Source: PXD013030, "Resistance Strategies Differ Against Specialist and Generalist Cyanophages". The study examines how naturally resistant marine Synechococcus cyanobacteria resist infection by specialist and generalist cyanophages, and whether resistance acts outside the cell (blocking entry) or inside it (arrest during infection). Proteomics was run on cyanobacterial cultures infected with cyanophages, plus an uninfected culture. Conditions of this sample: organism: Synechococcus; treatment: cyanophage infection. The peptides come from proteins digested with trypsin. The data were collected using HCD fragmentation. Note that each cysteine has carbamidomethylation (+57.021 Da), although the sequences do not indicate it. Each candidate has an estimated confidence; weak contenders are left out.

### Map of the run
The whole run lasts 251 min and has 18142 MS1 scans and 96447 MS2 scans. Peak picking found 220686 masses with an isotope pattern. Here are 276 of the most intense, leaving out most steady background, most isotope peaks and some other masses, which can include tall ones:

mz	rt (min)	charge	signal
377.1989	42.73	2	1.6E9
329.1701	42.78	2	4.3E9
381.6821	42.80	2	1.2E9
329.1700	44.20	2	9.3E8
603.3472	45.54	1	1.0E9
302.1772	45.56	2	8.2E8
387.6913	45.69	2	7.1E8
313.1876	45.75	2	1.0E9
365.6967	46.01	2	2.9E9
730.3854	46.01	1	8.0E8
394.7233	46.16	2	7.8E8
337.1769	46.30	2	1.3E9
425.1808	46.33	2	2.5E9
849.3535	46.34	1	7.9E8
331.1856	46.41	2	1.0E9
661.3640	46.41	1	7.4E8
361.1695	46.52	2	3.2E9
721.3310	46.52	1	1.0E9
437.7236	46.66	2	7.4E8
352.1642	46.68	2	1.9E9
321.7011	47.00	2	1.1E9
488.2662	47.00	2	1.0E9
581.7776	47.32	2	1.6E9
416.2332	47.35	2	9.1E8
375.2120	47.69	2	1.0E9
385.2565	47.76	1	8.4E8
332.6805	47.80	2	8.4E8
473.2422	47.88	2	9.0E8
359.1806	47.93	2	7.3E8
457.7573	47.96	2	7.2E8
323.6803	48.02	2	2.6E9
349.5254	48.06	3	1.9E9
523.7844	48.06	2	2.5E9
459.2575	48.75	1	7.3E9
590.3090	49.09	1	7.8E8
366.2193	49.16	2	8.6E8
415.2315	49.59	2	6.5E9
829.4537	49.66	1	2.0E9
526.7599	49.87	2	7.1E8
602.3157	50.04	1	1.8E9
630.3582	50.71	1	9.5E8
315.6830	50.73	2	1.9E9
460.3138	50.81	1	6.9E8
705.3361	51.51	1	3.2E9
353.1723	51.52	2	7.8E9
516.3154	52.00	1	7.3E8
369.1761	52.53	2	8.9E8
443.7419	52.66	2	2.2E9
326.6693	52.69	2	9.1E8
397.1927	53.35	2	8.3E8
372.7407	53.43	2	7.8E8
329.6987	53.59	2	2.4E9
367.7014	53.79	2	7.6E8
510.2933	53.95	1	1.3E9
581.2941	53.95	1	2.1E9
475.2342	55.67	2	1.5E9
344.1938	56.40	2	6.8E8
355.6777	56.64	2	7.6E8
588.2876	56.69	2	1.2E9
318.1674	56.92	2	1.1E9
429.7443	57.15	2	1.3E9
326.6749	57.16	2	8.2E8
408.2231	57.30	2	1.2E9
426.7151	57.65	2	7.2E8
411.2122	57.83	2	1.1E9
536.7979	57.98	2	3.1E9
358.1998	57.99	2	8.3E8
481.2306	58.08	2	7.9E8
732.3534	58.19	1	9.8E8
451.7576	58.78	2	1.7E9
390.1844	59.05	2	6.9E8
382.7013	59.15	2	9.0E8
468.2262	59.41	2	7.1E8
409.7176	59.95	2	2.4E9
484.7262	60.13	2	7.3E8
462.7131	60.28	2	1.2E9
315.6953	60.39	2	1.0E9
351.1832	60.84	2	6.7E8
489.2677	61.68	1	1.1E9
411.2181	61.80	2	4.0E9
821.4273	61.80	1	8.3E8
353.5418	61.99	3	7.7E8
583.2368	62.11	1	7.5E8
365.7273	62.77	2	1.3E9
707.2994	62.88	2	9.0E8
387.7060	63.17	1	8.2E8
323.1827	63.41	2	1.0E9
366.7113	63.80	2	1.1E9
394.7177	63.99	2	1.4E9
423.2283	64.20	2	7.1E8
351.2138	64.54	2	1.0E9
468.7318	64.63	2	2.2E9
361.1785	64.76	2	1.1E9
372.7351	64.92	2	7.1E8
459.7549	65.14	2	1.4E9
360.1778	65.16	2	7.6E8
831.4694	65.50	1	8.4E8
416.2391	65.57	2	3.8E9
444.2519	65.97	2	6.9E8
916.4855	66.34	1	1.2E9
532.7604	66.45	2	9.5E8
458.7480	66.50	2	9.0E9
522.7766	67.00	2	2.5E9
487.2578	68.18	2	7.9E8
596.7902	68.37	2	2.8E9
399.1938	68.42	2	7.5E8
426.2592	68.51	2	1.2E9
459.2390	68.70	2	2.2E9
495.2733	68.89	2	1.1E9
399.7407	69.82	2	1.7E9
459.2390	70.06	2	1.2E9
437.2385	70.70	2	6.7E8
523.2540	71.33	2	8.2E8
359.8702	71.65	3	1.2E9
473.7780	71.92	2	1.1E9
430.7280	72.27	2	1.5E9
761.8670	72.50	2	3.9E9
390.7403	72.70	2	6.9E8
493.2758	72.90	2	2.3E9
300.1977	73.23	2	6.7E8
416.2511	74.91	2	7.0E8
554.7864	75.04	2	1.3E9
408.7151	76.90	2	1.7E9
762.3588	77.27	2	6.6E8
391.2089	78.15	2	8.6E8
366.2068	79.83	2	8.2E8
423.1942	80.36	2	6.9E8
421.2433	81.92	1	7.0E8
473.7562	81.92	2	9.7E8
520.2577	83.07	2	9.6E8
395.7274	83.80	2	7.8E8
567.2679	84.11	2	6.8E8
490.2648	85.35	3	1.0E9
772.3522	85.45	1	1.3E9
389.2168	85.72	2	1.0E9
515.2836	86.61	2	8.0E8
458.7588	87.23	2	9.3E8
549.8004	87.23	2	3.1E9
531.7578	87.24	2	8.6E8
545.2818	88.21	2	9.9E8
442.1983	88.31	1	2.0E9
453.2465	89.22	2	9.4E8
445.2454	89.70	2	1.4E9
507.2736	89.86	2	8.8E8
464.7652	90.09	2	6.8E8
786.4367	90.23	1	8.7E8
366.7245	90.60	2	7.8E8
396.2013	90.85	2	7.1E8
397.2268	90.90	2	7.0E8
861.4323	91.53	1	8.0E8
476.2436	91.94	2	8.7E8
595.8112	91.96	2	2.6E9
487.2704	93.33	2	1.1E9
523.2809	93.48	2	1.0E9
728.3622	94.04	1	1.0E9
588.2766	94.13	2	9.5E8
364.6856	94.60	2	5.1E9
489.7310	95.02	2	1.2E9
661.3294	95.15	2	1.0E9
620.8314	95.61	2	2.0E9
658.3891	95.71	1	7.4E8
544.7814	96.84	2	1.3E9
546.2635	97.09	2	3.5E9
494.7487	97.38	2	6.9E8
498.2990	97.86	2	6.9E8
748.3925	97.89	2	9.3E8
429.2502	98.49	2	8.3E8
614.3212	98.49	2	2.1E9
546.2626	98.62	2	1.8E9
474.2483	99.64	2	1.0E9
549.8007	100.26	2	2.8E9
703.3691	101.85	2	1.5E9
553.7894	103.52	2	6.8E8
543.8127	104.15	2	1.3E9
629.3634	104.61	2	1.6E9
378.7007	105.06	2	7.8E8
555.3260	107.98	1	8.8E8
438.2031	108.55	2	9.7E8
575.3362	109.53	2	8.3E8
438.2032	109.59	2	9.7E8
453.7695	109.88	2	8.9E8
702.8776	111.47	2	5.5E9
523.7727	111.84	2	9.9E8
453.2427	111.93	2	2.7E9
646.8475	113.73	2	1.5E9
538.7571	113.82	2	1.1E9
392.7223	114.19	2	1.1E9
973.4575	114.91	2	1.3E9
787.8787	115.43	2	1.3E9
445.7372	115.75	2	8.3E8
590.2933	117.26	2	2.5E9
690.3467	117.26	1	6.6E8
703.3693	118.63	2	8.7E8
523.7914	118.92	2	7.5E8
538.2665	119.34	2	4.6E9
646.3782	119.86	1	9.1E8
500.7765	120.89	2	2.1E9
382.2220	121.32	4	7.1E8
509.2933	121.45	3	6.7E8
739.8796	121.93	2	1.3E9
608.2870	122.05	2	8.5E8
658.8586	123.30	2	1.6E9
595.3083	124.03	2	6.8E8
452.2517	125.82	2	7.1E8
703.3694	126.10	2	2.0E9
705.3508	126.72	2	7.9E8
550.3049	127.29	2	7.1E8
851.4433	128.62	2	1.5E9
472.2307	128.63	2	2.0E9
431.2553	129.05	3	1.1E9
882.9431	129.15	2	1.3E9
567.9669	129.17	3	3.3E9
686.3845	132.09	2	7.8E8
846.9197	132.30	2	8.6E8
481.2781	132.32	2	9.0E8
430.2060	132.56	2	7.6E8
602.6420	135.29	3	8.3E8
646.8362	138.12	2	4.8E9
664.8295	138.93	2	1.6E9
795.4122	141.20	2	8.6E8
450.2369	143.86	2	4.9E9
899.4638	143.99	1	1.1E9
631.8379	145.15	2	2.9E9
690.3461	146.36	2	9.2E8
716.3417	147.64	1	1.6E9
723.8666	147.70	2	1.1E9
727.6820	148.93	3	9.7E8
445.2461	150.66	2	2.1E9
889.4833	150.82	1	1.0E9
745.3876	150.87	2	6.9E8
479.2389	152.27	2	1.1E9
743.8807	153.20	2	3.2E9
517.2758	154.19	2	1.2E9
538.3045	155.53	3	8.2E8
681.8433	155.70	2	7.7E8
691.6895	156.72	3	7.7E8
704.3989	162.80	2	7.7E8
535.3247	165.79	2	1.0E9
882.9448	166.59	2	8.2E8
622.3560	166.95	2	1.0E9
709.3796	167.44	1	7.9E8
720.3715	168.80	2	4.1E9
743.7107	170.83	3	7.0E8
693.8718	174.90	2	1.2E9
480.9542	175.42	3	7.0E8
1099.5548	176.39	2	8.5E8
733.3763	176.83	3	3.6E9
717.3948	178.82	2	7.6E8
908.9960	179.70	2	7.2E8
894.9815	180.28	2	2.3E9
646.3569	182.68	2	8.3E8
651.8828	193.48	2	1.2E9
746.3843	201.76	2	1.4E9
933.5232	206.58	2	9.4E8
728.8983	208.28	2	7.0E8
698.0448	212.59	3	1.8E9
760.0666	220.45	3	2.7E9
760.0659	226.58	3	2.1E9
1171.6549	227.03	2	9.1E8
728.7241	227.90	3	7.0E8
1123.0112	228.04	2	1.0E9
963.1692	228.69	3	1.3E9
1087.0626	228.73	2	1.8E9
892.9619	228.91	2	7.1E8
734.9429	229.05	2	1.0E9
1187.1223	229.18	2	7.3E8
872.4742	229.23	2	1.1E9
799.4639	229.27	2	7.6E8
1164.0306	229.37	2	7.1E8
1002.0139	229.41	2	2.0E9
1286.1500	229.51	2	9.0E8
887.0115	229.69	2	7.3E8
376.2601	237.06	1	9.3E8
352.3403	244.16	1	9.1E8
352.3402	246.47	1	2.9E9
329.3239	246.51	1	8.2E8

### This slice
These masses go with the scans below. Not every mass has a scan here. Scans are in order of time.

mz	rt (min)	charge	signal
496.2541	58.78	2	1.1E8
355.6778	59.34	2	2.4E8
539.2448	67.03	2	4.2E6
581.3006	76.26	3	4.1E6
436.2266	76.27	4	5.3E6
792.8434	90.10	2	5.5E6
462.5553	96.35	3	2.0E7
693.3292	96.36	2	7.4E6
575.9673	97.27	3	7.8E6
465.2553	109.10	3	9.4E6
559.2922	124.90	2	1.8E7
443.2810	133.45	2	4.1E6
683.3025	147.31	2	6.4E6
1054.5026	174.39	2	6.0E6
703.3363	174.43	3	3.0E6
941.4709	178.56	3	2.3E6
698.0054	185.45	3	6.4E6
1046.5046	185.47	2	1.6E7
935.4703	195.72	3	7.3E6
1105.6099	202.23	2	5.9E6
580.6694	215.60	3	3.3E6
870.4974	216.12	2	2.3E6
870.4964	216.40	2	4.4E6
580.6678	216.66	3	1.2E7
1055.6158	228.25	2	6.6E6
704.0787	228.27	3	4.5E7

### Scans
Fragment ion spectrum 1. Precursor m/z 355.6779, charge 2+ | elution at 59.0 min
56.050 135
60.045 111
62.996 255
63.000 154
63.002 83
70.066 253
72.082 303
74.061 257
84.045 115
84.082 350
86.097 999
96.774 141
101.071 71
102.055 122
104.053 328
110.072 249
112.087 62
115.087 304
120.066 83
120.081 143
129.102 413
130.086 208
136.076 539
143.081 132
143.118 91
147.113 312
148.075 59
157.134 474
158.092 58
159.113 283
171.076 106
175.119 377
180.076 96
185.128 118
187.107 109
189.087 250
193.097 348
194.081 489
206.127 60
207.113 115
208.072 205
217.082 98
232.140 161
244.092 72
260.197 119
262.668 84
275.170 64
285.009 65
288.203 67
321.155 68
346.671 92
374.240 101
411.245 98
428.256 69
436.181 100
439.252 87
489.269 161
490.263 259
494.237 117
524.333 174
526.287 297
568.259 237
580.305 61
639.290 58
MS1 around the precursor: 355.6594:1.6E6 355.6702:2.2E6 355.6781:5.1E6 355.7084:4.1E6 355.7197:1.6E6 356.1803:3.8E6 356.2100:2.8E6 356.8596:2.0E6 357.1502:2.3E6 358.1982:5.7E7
Assignment: unknown

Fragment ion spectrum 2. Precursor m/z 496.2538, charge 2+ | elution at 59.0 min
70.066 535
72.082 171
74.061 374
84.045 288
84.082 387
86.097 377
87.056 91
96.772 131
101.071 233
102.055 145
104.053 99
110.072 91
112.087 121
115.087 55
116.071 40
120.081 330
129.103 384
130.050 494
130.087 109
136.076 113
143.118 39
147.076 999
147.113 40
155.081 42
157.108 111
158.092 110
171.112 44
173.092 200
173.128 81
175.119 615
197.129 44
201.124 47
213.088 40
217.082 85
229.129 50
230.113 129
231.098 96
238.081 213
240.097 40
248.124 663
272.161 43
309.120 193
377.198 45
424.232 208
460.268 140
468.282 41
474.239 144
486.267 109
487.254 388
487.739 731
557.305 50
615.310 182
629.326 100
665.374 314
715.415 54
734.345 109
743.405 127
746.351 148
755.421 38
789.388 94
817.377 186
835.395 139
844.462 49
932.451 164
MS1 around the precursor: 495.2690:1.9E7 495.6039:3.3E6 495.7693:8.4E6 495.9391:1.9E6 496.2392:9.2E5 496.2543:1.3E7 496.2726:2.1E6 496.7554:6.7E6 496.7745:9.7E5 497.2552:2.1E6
Assignment: RTVEEMAR
Confidence: 99%
Peak annotations: 175.119 (y1 +R); 377.198 (y3 +MA); 734.345 (y6 +VEE); 835.395 (y7 +T); 486.267 (b4); 615.310 (b5 +E); 746.351 (b6 +M); 817.377 (b7 +A); 157.108 (y1-H2O); 158.092 (y1-NH3); 229.129 (y2-NH3); 789.388 (a7); 487.254 (prec-H2O(2+)); 487.739 (prec-NH3(2+)); 72.082 (immonium V); 74.061 (immonium T); 84.045 (immonium E-H2O); 102.055 (immonium E); 104.053 (immonium M); 112.087 (immonium R-NH3)

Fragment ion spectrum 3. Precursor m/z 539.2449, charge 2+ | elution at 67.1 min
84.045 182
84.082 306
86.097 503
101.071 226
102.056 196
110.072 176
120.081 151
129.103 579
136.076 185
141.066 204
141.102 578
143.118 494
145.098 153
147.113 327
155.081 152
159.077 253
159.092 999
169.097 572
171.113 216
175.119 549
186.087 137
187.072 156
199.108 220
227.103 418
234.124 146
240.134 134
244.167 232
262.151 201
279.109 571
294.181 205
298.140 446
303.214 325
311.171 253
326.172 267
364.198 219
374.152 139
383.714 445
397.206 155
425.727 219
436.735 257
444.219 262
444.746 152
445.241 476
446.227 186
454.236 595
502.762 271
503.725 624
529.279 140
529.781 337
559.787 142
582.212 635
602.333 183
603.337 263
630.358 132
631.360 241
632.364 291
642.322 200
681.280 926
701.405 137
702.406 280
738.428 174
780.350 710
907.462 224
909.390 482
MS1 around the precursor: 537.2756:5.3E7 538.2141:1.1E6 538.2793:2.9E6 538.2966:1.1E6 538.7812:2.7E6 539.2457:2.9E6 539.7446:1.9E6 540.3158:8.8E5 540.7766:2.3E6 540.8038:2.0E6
Assignment: APEVVSCCR
Confidence: 99%
Peak annotations: 175.119 (y1 +R); 582.212 (y4 +SCC); 681.280 (y5 +V); 780.350 (y6 +V); 909.390 (y7 +E); 503.725 (y8(2+) +P); 169.097 (b2 +AP); 298.140 (b3 +E); 397.206 (b4 +V); 141.102 (a2); 326.172 (internal PEV); 84.045 (immonium E-H2O); 102.056 (immonium E)

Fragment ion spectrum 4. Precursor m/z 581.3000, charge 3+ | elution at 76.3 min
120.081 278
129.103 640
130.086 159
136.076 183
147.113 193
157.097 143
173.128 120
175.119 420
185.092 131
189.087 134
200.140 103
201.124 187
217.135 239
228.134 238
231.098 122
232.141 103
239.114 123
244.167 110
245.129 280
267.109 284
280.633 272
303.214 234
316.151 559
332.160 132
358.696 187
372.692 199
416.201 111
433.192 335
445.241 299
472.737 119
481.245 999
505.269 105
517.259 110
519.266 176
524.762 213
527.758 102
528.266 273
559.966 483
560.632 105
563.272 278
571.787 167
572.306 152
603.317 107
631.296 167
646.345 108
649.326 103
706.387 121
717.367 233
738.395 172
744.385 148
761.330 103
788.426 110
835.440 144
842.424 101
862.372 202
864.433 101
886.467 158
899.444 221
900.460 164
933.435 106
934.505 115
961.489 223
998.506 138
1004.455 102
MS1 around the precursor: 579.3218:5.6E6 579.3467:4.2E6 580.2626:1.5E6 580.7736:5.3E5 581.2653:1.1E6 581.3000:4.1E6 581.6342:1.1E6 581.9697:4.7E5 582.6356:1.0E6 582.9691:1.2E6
Assignment: HEVGHAIVGHLM[+15.9949]PGGSK
Confidence: 98%
Peak annotations: 147.113 (y1 +K); 445.241 (y5); 842.424 (y8 +HLM[+15.9949]); 899.444 (y9 +G); 998.506 (y10 +V); 738.395 (y15(2+)); 267.109 (b2 +HE); 280.633 (b5(2+) +VGH); 631.296 (b6 +A); 316.151 (b6(2+)); 744.385 (b7 +I); 372.692 (b7(2+)); 900.460 (b9 +VG); 519.266 (b10(2+) +H); 649.326 (b12(2+) +LM[+15.9949]); 129.103 (y1-H2O); 130.086 (y1-NH3); 835.440 (y9-CH4SO); 934.505 (y10-CH4SO); 717.367 (b14-H2O(2+)); 239.114 (a2); 559.966 (prec-CH4SO(3+))

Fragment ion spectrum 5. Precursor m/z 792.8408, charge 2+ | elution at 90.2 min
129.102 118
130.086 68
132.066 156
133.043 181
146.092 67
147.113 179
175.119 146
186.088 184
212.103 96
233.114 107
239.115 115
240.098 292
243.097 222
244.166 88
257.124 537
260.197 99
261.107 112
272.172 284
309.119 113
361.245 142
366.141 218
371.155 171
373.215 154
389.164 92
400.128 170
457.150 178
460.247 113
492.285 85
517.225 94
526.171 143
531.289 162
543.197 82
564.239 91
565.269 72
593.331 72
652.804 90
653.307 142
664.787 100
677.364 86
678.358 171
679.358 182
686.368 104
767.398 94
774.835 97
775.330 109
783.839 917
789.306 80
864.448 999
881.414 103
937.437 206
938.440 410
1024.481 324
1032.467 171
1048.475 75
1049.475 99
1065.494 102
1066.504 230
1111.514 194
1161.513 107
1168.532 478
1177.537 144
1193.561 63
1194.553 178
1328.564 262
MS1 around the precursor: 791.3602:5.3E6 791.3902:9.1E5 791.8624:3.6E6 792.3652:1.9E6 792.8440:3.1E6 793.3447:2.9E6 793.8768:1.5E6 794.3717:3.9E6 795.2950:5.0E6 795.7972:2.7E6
Assignment: QGACGSCPSSTMTLK
Confidence: 90%
Peak annotations: 147.113 (y1 +K); 260.197 (y2 +L); 361.245 (y3 +T); 492.285 (y4 +M); 593.331 (y5 +T); 767.398 (y7 +SS); 864.448 (y8 +P); 1024.481 (y9 +C); 1111.514 (y10 +S); 1168.532 (y11 +G); 1328.564 (y12 +C); 664.787 (y12(2+)); 186.088 (b2 +QG); 257.124 (b3 +A); 129.102 (y1-H2O); 130.086 (y1-NH3); 239.115 (b3-H2O); 240.098 (b3-NH3); 400.128 (b4-NH3); 457.150 (b5-NH3); 543.197 (b6-H2O); 783.839 (prec-H2O(2+)); 133.043 (immonium C(cam))

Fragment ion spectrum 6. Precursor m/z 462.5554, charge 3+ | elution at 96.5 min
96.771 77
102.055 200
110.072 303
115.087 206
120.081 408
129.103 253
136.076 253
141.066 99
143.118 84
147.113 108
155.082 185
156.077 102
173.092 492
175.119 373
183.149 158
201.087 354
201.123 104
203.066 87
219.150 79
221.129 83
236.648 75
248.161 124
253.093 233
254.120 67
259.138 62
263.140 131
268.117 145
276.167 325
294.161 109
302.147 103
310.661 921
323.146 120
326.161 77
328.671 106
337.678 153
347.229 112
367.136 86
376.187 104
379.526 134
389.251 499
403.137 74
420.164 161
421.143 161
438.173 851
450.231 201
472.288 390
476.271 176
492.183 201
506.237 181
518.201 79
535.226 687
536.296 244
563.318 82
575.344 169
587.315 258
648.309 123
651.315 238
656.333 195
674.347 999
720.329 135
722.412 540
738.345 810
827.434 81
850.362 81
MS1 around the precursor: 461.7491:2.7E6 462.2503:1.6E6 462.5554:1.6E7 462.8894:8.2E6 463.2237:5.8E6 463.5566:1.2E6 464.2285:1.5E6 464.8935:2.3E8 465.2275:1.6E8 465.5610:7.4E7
Assignment: ANHDPISDM[+15.9949]LTR
Confidence: 99%
Peak annotations: 175.119 (y1 +R); 276.167 (y2 +T); 389.251 (y3 +L); 651.315 (y5 +DM[+15.9949]); 326.161 (y5(2+)); 738.345 (y6 +S); 323.146 (b3 +ANH); 438.173 (b4 +D); 535.226 (b5 +P); 268.117 (b5(2+)); 648.309 (b6 +I); 850.362 (b8 +SD); 259.138 (y2-NH3); 472.288 (y4-CH4SO); 587.315 (y5-CH4SO); 294.161 (y5-CH4SO(2+)); 674.347 (y6-CH4SO); 720.329 (y6-H2O); 420.164 (b4-H2O); 421.143 (b4-NH3); 518.201 (b5-NH3); 367.136 (internal NHD); 110.072 (immonium H)

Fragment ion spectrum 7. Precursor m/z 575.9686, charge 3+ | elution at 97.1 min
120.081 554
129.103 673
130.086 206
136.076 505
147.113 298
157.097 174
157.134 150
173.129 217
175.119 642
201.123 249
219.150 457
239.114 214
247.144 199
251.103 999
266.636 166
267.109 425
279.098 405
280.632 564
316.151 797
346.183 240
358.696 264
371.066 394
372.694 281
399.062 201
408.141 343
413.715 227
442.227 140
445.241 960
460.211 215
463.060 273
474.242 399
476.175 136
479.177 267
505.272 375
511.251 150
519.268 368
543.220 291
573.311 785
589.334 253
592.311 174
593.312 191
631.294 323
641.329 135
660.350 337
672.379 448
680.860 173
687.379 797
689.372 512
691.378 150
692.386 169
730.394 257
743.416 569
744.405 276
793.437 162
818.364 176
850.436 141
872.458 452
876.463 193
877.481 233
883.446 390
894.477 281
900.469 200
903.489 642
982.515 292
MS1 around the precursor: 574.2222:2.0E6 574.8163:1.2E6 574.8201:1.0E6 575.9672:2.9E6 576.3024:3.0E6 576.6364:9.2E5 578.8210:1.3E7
Relative to scan 4, this peptide measures about 15.99 Da lighter. The peaks in common include that scan's b5(2+), b6, b6(2+), b7(2+), b9, b10(2+), y1 and y5. Moved by the same mass, divided by the ion's charge: scan 4's b12(2+) to 641.329, y9 to 883.446, y10 to 982.515, y15(2+) to 730.394.
Assignment: HEVGHAIVGHLMPGGSK
Confidence: 99%
Peak annotations: 147.113 (y1 +K); 445.241 (y5); 689.372 (y7 +LM); 413.715 (y8(2+) +H); 883.446 (y9 +G); 442.227 (y9(2+)); 982.515 (y10 +V); 680.860 (y14(2+)); 730.394 (y15(2+) +V); 267.109 (b2 +HE); 280.632 (b5(2+) +VGH); 631.294 (b6 +A); 316.151 (b6(2+)); 372.694 (b7(2+) +I); 900.469 (b9 +VG); 519.268 (b10(2+) +H); 641.329 (b12(2+) +LM); 129.103 (y1-H2O); 130.086 (y1-NH3); 239.114 (a2)

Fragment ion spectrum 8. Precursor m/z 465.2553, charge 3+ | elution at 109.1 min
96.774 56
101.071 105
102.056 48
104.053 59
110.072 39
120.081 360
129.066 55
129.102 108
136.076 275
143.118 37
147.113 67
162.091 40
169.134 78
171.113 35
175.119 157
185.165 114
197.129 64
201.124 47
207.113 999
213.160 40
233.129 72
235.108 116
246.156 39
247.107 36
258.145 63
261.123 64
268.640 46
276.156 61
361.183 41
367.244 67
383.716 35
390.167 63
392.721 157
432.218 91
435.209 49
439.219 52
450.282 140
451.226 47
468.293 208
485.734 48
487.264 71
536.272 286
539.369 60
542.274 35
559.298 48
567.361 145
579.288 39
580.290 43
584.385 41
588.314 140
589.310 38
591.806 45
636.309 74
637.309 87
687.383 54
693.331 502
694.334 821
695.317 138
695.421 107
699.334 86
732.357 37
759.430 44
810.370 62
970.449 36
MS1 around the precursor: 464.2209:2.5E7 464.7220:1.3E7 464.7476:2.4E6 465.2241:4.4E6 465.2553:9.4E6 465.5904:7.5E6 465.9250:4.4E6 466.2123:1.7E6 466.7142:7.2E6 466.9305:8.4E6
Assignment: RPITVQYPYEK
Confidence: 99%
Peak annotations: 147.113 (y1 +K); 276.156 (y2 +E); 439.219 (y3 +Y); 536.272 (y4 +P); 268.640 (y4(2+)); 699.334 (y5 +Y); 367.244 (b3 +RPI); 468.293 (b4 +T); 567.361 (b5 +V); 695.421 (b6 +Q); 129.102 (y1-H2O); 258.145 (y2-H2O); 810.370 (y6-NH3); 175.119 (b3-H2O(2+)); 450.282 (b4-H2O); 539.369 (a5); 390.167 (internal PYE); 101.071 (immonium Q); 102.056 (immonium E); 136.076 (immonium Y)

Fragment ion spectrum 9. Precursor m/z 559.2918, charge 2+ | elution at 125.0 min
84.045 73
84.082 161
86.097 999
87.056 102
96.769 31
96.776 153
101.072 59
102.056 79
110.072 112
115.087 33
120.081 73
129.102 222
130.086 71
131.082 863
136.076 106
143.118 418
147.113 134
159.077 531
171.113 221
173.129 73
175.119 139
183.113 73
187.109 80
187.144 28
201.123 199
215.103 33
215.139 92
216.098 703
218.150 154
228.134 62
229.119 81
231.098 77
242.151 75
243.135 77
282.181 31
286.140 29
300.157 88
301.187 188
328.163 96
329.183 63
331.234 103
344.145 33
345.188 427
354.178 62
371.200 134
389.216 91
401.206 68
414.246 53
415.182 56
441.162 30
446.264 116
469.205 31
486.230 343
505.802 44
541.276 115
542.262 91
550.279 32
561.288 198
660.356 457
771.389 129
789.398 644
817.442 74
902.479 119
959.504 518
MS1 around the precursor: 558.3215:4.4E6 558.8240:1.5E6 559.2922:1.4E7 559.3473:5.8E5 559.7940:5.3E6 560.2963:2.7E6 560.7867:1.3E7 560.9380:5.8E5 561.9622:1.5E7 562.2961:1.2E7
Assignment: SAGLEVDDIAK
Confidence: 65%
Alternatives: SAGLEVDDLAK (confidence 35%)
Peak annotations for the first candidate: 147.113 (y1 +K); 218.150 (y2 +A); 331.234 (y3 +I); 446.264 (y4 +D); 561.288 (y5 +D); 660.356 (y6 +V); 789.398 (y7 +E); 902.479 (y8 +L); 959.504 (y9 +G); 159.077 (b2 +SA); 216.098 (b3 +G); 329.183 (b4 +L); 129.102 (y1-H2O); 130.086 (y1-NH3); 201.123 (y2-NH3); 771.389 (y7-H2O); 131.082 (a2); 301.187 (a4); 143.118 (internal GL-CO); 171.113 (internal GL); 187.109 (internal VD-CO); 215.103 (internal VD); 215.139 (internal LE-CO); 229.119 (internal EV); 242.151 (internal AGL); 243.135 (internal LE); 300.157 (internal GLE); 344.145 (internal EVD); 415.182 (internal DDIA); 84.045 (immonium E-H2O); 84.082 (immonium K-NH3); 86.097 (immonium L/I); 102.056 (immonium E)

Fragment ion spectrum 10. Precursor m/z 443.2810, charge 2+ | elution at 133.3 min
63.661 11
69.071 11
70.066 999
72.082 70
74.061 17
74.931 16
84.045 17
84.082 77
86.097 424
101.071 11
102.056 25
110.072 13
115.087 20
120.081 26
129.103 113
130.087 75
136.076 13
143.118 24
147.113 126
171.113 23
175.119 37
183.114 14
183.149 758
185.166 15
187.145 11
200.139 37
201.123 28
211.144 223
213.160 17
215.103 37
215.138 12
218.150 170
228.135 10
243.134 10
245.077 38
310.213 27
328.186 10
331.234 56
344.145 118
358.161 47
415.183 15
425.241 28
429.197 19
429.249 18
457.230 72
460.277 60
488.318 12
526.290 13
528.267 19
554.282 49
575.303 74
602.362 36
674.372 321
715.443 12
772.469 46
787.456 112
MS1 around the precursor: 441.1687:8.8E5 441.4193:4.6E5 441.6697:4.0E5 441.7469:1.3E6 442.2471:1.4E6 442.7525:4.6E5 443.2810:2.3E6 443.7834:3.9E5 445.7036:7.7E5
Assignment: IGINTLVR
Confidence: 75%
Peak annotations: 175.119 (y1 +R); 488.318 (y4 +TLV); 602.362 (y5 +N); 715.443 (y6 +I); 772.469 (y7 +G); 171.113 (b2 +IG); 143.118 (a2); 72.082 (immonium V); 74.061 (immonium T); 86.097 (immonium L/I)

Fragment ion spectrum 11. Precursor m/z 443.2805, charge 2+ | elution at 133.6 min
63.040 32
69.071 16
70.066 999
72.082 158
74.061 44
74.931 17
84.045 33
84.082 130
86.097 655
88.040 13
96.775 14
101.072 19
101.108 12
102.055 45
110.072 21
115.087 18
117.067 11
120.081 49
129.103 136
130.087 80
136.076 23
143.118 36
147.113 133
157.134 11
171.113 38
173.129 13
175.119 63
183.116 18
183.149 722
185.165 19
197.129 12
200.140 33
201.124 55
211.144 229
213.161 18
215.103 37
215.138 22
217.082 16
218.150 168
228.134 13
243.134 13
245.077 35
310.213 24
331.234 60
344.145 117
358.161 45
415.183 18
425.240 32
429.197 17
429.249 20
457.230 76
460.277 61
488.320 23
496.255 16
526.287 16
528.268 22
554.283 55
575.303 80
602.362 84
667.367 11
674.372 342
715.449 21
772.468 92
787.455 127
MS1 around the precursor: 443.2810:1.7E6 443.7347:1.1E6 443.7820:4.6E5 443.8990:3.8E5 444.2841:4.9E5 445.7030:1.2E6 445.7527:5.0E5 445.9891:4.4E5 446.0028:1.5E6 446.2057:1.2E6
Assignment: IGINTLVR
Confidence: 75%
Peak annotations: 175.119 (y1 +R); 488.320 (y4 +TLV); 602.362 (y5 +N); 715.449 (y6 +I); 772.468 (y7 +G); 171.113 (b2 +IG); 143.118 (a2); 72.082 (immonium V); 74.061 (immonium T); 86.097 (immonium L/I)

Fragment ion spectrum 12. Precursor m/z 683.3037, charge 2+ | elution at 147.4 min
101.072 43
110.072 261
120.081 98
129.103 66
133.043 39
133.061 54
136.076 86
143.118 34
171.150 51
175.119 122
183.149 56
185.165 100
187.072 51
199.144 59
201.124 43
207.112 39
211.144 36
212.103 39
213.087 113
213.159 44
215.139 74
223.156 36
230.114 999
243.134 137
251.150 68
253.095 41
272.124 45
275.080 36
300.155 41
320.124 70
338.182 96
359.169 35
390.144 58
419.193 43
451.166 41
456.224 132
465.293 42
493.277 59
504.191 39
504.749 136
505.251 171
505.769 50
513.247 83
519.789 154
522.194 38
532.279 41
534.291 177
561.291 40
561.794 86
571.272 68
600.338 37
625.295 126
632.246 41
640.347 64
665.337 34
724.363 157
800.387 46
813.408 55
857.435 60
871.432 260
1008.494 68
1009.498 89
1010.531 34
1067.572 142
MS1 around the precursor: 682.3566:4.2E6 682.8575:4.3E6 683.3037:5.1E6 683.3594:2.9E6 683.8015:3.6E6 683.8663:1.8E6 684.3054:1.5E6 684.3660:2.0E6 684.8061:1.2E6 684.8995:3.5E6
Assignment: VIDGFMAQGGCPN
Confidence: 99%
Peak annotations: 133.061 (y1 +N); 230.114 (y2 +P); 390.144 (y3 +C); 504.191 (y5 +GG); 632.246 (y6 +Q); 213.159 (b2 +VI); 532.279 (b5 +DGF); 212.103 (y2-H2O); 213.087 (y2-NH3); 185.165 (a2); 275.080 (internal GGC); 320.124 (internal DGF); 451.166 (internal DGFM); 101.072 (immonium Q); 120.081 (immonium F); 133.043 (immonium C(cam))

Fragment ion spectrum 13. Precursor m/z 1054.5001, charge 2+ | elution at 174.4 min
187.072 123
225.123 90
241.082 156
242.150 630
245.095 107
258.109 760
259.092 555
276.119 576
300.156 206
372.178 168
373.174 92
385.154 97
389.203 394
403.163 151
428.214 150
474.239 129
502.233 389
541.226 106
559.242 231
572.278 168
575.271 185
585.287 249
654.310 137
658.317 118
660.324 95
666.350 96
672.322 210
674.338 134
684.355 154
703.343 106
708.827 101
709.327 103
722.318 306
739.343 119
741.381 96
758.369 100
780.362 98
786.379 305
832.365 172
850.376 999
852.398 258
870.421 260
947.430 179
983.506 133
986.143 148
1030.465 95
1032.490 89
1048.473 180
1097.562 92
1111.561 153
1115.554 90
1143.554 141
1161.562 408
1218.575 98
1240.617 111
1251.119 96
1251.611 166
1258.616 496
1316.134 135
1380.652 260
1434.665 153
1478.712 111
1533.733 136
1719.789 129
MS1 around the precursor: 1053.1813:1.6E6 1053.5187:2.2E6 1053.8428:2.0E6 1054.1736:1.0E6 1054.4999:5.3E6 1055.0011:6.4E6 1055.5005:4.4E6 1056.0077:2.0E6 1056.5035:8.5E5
Assignment: M[+15.9949]PSAVGYQPTLGTDVGELQE
Confidence: 95%
Alternatives: MP[+15.9949]SAVGYQPTLGTDVGELQE (confidence 5%)
Peak annotations for the first candidate: 276.119 (y2 +QE); 389.203 (y3 +L); 575.271 (y5 +GE); 674.338 (y6 +V); 1258.616 (y12); 245.095 (b2 +M[+15.9949]P); 403.163 (b4 +SA); 502.233 (b5 +V); 722.318 (b7 +GY); 850.376 (b8 +Q); 947.430 (b9 +P); 1048.473 (b10 +T); 1161.562 (b11 +L); 1218.575 (b12 +G); 1434.665 (b14 +TD); 1533.733 (b15 +V); 1719.789 (b17 +GE); 258.109 (y2-H2O); 259.092 (y2-NH3); 372.178 (y3-NH3); 1240.617 (y12-H2O); 385.154 (b4-H2O); 658.317 (b7-CH4SO); 786.379 (b8-CH4SO); 832.365 (b8-H2O); 1030.465 (b10-H2O); 1097.562 (b11-CH4SO); 1143.554 (b11-H2O); 474.239 (a5); 187.072 (internal GE); 242.150 (internal LQ); 300.156 (internal GEL); 373.174 (internal GTDV); 428.214 (internal GELQ); 585.287 (internal PTLGTD)

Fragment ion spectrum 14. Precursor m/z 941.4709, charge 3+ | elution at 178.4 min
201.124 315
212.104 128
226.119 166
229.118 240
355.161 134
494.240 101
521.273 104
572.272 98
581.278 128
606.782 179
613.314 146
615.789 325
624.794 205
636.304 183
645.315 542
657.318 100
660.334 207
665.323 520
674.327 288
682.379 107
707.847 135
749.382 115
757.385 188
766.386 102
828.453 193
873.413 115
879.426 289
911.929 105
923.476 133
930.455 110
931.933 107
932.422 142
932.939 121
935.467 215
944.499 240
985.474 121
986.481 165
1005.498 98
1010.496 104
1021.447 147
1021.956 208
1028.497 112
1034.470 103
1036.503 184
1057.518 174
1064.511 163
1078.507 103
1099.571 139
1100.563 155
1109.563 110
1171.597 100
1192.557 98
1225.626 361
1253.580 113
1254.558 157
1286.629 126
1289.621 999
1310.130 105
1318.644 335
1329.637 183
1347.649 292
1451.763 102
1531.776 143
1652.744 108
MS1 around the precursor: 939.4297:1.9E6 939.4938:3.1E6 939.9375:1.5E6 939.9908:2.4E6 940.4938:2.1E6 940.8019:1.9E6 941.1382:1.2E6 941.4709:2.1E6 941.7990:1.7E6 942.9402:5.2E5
Assignment: AIPNTHLVMHGSSSVPQEWLDM[+15.9949]INK as its M+2 isotope
Confidence: 90%
Peak annotations: 521.273 (y4); 636.304 (y5 +D); 749.382 (y6 +L); 935.467 (y7 +W); 1064.511 (y8 +E); 1192.557 (y9 +Q); 1289.621 (y10 +P); 645.315 (y10(2+)); 1318.644 (y23(2+)); 879.426 (y23(3+)); 1171.597 (b11); 1531.776 (b15); 766.386 (b15(2+)); 1036.503 (b19(2+)); 1225.626 (y10-CH4SO); 613.314 (y10-CH4SO(2+)); 1028.497 (y18-H2O(2+)); 1286.629 (y23-CH4SO(2+)); 1310.130 (y23-NH3(2+)); 707.847 (b14-H2O(2+)); 757.385 (b15-H2O(2+)); 355.161 (internal PQE)

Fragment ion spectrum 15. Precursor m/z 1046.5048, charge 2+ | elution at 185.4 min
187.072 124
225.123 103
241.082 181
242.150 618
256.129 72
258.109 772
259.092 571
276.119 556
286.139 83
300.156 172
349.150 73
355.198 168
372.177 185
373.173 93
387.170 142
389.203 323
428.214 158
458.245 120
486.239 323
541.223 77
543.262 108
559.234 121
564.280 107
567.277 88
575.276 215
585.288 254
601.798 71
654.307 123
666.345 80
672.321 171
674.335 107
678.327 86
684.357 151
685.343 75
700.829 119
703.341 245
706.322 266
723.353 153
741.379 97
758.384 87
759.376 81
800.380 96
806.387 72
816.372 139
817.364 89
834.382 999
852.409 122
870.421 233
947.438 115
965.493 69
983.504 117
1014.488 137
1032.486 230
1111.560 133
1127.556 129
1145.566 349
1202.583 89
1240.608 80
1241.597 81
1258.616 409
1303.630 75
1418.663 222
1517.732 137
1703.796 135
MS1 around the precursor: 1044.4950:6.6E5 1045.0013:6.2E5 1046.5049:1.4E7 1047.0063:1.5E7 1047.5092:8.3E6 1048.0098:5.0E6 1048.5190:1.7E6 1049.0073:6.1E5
Against scan 13, the neutral mass is about 15.99 Da lighter. Shared peaks include scan 13's y2, y3, y6 and y12. Shifted by that mass: that scan's b4 to 387.170, b5 to 486.239, b7 to 706.322, b8 to 834.382, b10 to 1032.486.
Assignment: MPSAVGYQPTLGTDVGELQE
Confidence: 90%
Alternatives: PMSAVGYQPTLGTDVGELQE (confidence 10%)
Peak annotations for the first candidate: 276.119 (y2 +QE); 389.203 (y3 +L); 674.335 (y6 +VGE); 947.438 (y9 +GTD); 1258.616 (y12 +PTL); 387.170 (b4); 486.239 (b5 +V); 543.262 (b6 +G); 706.322 (b7 +Y); 834.382 (b8 +Q); 1032.486 (b10 +PT); 1145.566 (b11 +L); 1202.583 (b12 +G); 1303.630 (b13 +T); 1418.663 (b14 +D); 1517.732 (b15 +V); 1703.796 (b17 +GE); 258.109 (y2-H2O); 259.092 (y2-NH3); 372.177 (y3-NH3); 1240.608 (y12-H2O); 1241.597 (y12-NH3); 816.372 (b8-H2O); 1127.556 (b11-H2O); 458.245 (a5); 678.327 (a7); 806.387 (a8); 187.072 (internal GE); 242.150 (internal LQ); 256.129 (internal PSA); 286.139 (internal VGE); 300.156 (internal GEL); 349.150 (internal GYQ); 355.198 (internal PSAV); 373.173 (internal GTDV); 428.214 (internal GELQ); 585.288 (internal PTLGTD)

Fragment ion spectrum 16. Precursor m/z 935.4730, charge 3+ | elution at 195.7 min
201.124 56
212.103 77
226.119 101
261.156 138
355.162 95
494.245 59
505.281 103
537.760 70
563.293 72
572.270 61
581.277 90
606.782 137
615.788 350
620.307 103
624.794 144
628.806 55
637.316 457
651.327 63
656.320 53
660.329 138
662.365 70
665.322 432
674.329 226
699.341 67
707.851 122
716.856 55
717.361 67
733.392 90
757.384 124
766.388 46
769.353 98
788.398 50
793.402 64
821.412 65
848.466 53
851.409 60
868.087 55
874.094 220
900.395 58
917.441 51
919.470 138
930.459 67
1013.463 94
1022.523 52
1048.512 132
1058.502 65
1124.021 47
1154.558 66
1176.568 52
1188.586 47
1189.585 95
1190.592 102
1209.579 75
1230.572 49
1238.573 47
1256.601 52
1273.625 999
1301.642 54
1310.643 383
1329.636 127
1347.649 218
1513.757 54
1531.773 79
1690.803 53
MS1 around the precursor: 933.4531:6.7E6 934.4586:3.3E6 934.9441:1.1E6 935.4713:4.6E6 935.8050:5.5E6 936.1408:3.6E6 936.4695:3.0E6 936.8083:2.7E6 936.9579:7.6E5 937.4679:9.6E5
Assignment: AIPNTHLVMHGSSSVPQEWLDMINK
Confidence: 99%
Peak annotations: 261.156 (y2 +NK); 505.281 (y4 +MI); 620.307 (y5 +D); 733.392 (y6 +L); 919.470 (y7 +W); 1048.512 (y8 +E); 1176.568 (y9 +Q); 1273.625 (y10 +P); 637.316 (y10(2+)); 1690.803 (y15); 1154.558 (y20(2+)); 1310.643 (y23(2+) +PNT); 874.094 (y23(3+)); 716.856 (b14(2+)); 1531.773 (b15 +V); 766.388 (b15(2+)); 1329.636 (b24(2+)); 1256.601 (y10-NH3); 628.806 (y10-NH3(2+)); 1301.642 (y23-H2O(2+)); 707.851 (b14-H2O(2+)); 1513.757 (b15-H2O); 757.384 (b15-H2O(2+)); 212.103 (internal PN); 226.119 (internal PQ); 355.162 (internal PQE); 563.293 (internal PNTHL); 662.365 (internal PNTHLV); 769.353 (internal PQEWLD); 717.361 (b14(2+) isotope)

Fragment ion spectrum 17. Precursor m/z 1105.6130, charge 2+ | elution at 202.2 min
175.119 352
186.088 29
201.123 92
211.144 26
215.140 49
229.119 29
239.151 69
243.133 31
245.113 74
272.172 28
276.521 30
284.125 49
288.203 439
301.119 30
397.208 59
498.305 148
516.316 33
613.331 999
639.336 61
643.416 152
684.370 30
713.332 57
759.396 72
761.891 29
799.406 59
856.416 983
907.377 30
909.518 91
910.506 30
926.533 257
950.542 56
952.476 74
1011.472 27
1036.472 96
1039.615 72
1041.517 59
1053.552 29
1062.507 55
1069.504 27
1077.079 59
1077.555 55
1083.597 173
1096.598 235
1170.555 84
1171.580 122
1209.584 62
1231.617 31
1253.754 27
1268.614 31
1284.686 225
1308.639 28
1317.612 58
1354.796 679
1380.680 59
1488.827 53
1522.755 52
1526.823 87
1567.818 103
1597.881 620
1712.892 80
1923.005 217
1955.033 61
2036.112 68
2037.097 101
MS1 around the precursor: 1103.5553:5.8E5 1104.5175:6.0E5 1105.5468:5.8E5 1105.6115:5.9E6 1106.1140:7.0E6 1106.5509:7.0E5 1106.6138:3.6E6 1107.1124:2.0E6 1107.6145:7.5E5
Assignment: VRIEDAGDTTLLPGELIELR
Confidence: 50%
Alternatives: VRIEDAGDTTLLPGELIEIR (confidence 50%)
Peak annotations for the first candidate: 175.119 (y1 +R); 288.203 (y2 +L); 643.416 (y5 +LIE); 926.533 (y8 +PGE); 1039.615 (y9 +L); 1253.754 (y11 +TL); 1354.796 (y12 +T); 1597.881 (y15 +AGD); 1712.892 (y16 +D); 1955.033 (y18 +IE); 498.305 (b4); 613.331 (b5 +D); 684.370 (b6 +A); 856.416 (b8 +GD); 1284.686 (b12); 1923.005 (b18); 2036.112 (b19 +L); 239.151 (b2-NH3); 1096.598 (prec-H2O(2+)); 211.144 (internal LP); 215.140 (internal TL); 243.133 (internal IE); 284.125 (internal PGE); 397.208 (internal LPGE); 639.336 (internal PGELIE)

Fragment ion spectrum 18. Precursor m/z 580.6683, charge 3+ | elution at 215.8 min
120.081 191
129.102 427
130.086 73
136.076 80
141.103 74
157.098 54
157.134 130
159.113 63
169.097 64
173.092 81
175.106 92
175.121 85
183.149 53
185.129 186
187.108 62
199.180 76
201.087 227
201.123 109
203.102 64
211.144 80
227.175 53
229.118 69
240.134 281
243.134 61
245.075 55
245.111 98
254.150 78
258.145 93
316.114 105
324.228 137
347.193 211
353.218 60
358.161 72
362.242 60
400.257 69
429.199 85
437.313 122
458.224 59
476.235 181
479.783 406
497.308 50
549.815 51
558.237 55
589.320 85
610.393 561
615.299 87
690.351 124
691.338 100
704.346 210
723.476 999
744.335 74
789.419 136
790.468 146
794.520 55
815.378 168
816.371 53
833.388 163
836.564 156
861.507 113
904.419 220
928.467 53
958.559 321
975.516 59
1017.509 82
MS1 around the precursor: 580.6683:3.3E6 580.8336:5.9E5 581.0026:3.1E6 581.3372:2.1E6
Assignment: TGKPLLIIAEDIEKEA
Confidence: 99%
Peak annotations: 347.193 (y3 +KEA); 476.235 (y4 +E); 589.320 (y5 +I); 704.346 (y6 +D); 833.388 (y7 +E); 904.419 (y8 +A); 1017.509 (y9 +I); 497.308 (b5); 610.393 (b6 +L); 723.476 (b7 +I); 362.242 (b7(2+)); 836.564 (b8 +I); 201.087 (y2-H2O); 458.224 (y4-H2O); 815.378 (y7-H2O); 316.114 (internal AED); 324.228 (internal PLL); 358.161 (internal EDI); 429.199 (internal IAED); 437.313 (internal PLLI)

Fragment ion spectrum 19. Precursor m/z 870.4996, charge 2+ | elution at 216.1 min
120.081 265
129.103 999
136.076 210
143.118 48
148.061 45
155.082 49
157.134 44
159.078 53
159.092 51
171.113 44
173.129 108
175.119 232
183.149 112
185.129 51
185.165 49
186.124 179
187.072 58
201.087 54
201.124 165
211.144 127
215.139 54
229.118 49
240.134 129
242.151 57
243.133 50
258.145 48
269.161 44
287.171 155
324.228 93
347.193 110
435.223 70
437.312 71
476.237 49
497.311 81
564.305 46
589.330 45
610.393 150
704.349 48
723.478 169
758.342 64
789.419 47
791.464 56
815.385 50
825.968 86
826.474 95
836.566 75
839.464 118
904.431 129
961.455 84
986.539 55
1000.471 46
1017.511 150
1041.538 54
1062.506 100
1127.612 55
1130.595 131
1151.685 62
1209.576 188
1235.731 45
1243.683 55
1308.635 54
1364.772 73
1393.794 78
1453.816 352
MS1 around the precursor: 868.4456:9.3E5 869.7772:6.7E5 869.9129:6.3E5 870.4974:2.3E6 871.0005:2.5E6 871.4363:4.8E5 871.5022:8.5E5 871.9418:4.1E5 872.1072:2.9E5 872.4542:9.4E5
Same neutral mass as scan 18, in a different charge state and at about the same time. The peaks in common include that scan's b7, b8, y3, y4, y5, y6, y8 and y9.
Assignment: TGKPLLIIAEDIEKEA
Confidence: 99%
Peak annotations: 347.193 (y3 +KEA); 476.237 (y4 +E); 589.330 (y5 +I); 704.349 (y6 +D); 904.431 (y8 +AE); 1017.511 (y9 +I); 1130.595 (y10 +I); 1243.683 (y11 +L); 1453.816 (y13 +PL); 791.464 (y14(2+) +K); 159.078 (b2 +TG); 287.171 (b3 +K); 497.311 (b5 +PL); 610.393 (b6 +L); 723.478 (b7 +I); 836.566 (b8 +I); 1151.685 (b11 +AED); 1393.794 (b13 +IE); 825.968 (b15(2+) +KE); 201.087 (y2-H2O); 815.385 (y7-H2O); 1000.471 (y9-NH3); 269.161 (b3-H2O); 324.228 (internal PLL); 437.312 (internal PLLI); 826.474 (b15(2+) isotope)

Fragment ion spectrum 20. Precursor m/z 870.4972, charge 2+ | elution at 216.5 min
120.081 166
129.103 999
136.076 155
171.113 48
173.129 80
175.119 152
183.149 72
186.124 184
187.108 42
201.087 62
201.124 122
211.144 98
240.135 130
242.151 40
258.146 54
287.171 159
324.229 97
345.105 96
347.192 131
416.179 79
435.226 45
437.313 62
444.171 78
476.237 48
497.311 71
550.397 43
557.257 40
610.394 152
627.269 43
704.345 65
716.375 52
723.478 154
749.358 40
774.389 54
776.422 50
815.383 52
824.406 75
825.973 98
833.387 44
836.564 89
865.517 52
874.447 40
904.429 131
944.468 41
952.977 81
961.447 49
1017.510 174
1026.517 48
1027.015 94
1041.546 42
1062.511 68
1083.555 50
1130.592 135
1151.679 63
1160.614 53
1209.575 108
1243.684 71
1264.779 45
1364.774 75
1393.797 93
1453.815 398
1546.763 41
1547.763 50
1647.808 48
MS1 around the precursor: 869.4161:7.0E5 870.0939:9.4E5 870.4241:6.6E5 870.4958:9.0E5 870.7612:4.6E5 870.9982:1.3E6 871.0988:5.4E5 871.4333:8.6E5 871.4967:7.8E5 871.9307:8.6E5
The same neutral mass as scan 18, at another charge. Shared peaks include scan 18's b7, b8, y3, y4, y6, y7, y8 and y9.
Assignment: TGKPLLIIAEDIEKEA
Confidence: 99%
Peak annotations: 347.192 (y3 +KEA); 476.237 (y4 +E); 704.345 (y6 +DI); 833.387 (y7 +E); 904.429 (y8 +A); 1017.510 (y9 +I); 1130.592 (y10 +I); 1243.684 (y11 +L); 1453.815 (y13 +PL); 287.171 (b3 +TGK); 497.311 (b5 +PL); 610.394 (b6 +L); 723.478 (b7 +I); 836.564 (b8 +I); 1151.679 (b11 +AED); 1393.797 (b13 +IE); 825.973 (b15(2+) +KE); 201.087 (y2-H2O); 815.383 (y7-H2O); 324.229 (internal PLL); 437.313 (internal PLLI); 550.397 (internal PLLII)

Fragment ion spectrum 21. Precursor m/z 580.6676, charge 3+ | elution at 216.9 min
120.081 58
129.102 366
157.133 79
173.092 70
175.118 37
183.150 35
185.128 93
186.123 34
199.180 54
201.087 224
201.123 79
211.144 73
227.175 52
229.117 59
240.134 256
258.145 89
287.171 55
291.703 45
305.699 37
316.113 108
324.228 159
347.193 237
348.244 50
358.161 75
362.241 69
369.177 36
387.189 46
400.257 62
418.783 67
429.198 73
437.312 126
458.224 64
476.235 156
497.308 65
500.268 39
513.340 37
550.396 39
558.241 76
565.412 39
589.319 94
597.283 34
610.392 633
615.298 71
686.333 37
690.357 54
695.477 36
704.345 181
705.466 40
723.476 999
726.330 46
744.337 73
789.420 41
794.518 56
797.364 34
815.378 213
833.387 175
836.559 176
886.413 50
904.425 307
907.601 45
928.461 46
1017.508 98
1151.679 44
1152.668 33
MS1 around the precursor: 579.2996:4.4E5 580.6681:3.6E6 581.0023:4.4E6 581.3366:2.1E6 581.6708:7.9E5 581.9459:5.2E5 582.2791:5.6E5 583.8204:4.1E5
The same neutral mass as scan 20, in a different charge state and at about the same time. The peaks in common include that scan's b7, b8, y3, y4, y6, y7, y8 and y9.
Assignment: TGKPLLIIAEDIEKEA
Confidence: 99%
Peak annotations: 347.193 (y3 +KEA); 476.235 (y4 +E); 589.319 (y5 +I); 704.345 (y6 +D); 833.387 (y7 +E); 904.425 (y8 +A); 1017.508 (y9 +I); 287.171 (b3 +TGK); 497.308 (b5 +PL); 610.392 (b6 +L); 305.699 (b6(2+)); 723.476 (b7 +I); 362.241 (b7(2+)); 836.559 (b8 +I); 418.783 (b8(2+)); 907.601 (b9 +A); 201.087 (y2-H2O); 458.224 (y4-H2O); 686.333 (y6-H2O); 815.378 (y7-H2O); 886.413 (y8-H2O); 705.466 (b7-H2O); 695.477 (a7); 157.133 (internal IA-CO); 183.150 (internal PL-CO); 185.128 (internal IA); 186.123 (internal GK); 199.180 (internal LL-CO); 201.123 (internal DI-CO); 211.144 (internal PL); 227.175 (internal LL); 229.117 (internal DI); 240.134 (internal EK-H2O); 258.145 (internal EK); 316.113 (internal AED); 324.228 (internal PLL); 358.161 (internal EDI); 369.177 (internal EKE-H2O); 387.189 (internal EKE); 429.198 (internal IAED); 437.312 (internal PLLI); 500.268 (internal IEKE); 550.396 (internal PLLII)

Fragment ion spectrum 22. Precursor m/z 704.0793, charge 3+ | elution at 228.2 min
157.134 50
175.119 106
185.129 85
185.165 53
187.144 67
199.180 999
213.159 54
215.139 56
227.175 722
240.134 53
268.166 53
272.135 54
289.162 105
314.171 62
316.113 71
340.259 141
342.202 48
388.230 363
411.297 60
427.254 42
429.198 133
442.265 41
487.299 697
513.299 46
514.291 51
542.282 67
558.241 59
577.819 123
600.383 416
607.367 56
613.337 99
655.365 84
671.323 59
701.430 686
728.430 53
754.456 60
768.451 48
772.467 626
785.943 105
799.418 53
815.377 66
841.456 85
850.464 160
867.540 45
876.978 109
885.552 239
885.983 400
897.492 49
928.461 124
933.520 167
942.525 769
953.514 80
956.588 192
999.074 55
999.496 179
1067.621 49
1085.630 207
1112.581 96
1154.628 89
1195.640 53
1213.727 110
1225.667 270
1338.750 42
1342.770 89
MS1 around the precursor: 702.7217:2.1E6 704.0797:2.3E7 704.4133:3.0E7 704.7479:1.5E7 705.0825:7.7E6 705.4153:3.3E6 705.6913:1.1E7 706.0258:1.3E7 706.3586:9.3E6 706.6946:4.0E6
Assignment: LIIAEDIEKEALATLVVNR
Confidence: 99%
Peak annotations: 175.119 (y1 +R); 289.162 (y2 +N); 388.230 (y3 +V); 487.299 (y4 +V); 600.383 (y5 +L); 701.430 (y6 +T); 772.467 (y7 +A); 885.552 (y8 +L); 956.588 (y9 +A); 1085.630 (y10 +E); 1213.727 (y11 +K); 607.367 (y11(2+)); 1342.770 (y12 +E); 728.430 (y13(2+) +I); 785.943 (y14(2+) +D); 850.464 (y15(2+) +E); 885.983 (y16(2+) +A); 942.525 (y17(2+) +I); 999.074 (y18(2+) +I); 227.175 (b2 +LI); 340.259 (b3 +I); 411.297 (b4 +A); 655.365 (b6 +ED); 768.451 (b7 +I); 897.492 (b8 +E); 513.299 (b9(2+) +K); 1154.628 (b10 +E); 577.819 (b10(2+)); 1225.667 (b11 +A); 613.337 (b11(2+)); 1338.750 (b12 +L); 272.135 (y2-NH3); 754.456 (y7-H2O); 867.540 (y8-H2O); 1067.621 (y10-H2O); 841.456 (y15-H2O(2+)); 876.978 (y16-H2O(2+)); 933.520 (y17-H2O(2+)); 199.180 (a2); 157.134 (internal IA-CO); 185.129 (internal IA); 185.165 (internal LV-CO); 187.144 (internal TL-CO); 213.159 (internal LV); 215.139 (internal TL); 314.171 (internal IAE); 316.113 (internal AED); 427.254 (internal IIAE); 429.198 (internal IAED); 442.265 (internal KEAL)

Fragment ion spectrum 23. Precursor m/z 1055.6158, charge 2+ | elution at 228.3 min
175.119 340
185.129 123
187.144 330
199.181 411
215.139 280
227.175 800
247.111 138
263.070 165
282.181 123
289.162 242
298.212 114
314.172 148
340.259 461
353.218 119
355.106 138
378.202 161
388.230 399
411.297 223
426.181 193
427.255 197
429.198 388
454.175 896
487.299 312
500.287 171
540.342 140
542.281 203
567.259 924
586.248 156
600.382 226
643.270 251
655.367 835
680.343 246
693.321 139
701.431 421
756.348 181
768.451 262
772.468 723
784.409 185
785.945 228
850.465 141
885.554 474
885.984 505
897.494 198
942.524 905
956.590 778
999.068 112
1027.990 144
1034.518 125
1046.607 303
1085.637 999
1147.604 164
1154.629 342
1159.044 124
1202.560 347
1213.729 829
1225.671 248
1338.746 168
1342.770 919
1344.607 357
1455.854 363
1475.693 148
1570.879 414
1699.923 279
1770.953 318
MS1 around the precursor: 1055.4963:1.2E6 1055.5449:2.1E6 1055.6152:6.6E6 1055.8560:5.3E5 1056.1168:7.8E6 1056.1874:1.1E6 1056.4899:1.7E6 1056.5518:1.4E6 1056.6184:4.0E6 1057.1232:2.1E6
Same neutral mass as scan 22, at another charge and at about the same time. Recurring here: scan 22's y10, y11, y12, y14(2+), y15(2+), y16(2+), y17(2+) and y18(2+).
Assignment: LIIAEDIEKEALATLVVNR
Confidence: 99%
Peak annotations: 175.119 (y1 +R); 289.162 (y2 +N); 388.230 (y3 +V); 487.299 (y4 +V); 600.382 (y5 +L); 701.431 (y6 +T); 772.468 (y7 +A); 885.554 (y8 +L); 956.590 (y9 +A); 1085.637 (y10 +E); 1213.729 (y11 +K); 1342.770 (y12 +E); 1455.854 (y13 +I); 1570.879 (y14 +D); 785.945 (y14(2+)); 1699.923 (y15 +E); 850.465 (y15(2+)); 1770.953 (y16 +A); 885.984 (y16(2+)); 942.524 (y17(2+) +I); 999.068 (y18(2+) +I); 227.175 (b2 +LI); 340.259 (b3 +I); 411.297 (b4 +A); 540.342 (b5 +E); 655.367 (b6 +D); 768.451 (b7 +I); 897.494 (b8 +E); 1154.629 (b10 +KE); 1225.671 (b11 +A); 1338.746 (b12 +L); 199.181 (a2); 1046.607 (prec-H2O(2+)); 185.129 (internal IA); 187.144 (internal TL-CO); 215.139 (internal TL); 298.212 (internal IIA); 314.172 (internal IAE); 427.255 (internal IIAE); 429.198 (internal IAED)

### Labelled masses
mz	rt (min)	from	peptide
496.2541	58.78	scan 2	RTVEEMAR
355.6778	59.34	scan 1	unknown
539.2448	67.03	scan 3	APEVVSCCR
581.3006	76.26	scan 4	HEVGHAIVGHLM[+15.9949]PGGSK
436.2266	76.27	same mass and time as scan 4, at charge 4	HEVGHAIVGHLM[+15.9949]PGGSK
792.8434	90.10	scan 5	QGACGSCPSSTMTLK
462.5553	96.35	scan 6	ANHDPISDM[+15.9949]LTR
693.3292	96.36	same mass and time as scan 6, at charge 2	ANHDPISDM[+15.9949]LTR
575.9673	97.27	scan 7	HEVGHAIVGHLMPGGSK
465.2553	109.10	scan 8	RPITVQYPYEK
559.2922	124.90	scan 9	SAGLEVDDIAK (I or L uncertain)
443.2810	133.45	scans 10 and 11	IGINTLVR (uncertain)
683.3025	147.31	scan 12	VIDGFMAQGGCPN
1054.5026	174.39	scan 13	M[+15.9949]PSAVGYQPTLGTDVGELQE (site uncertain)
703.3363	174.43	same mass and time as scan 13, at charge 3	M[+15.9949]PSAVGYQPTLGTDVGELQE (site uncertain)
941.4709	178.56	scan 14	AIPNTHLVMHGSSSVPQEWLDM[+15.9949]INK as its M+2 isotope
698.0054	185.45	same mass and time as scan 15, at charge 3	MPSAVGYQPTLGTDVGELQE
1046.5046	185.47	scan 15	MPSAVGYQPTLGTDVGELQE
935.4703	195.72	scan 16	AIPNTHLVMHGSSSVPQEWLDMINK
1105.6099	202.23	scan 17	VRIEDAGDTTLLPGELIELR (I or L uncertain)
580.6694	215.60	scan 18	TGKPLLIIAEDIEKEA
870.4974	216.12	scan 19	TGKPLLIIAEDIEKEA
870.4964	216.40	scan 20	TGKPLLIIAEDIEKEA
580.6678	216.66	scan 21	TGKPLLIIAEDIEKEA
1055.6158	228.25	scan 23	LIIAEDIEKEALATLVVNR
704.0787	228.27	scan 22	LIIAEDIEKEALATLVVNR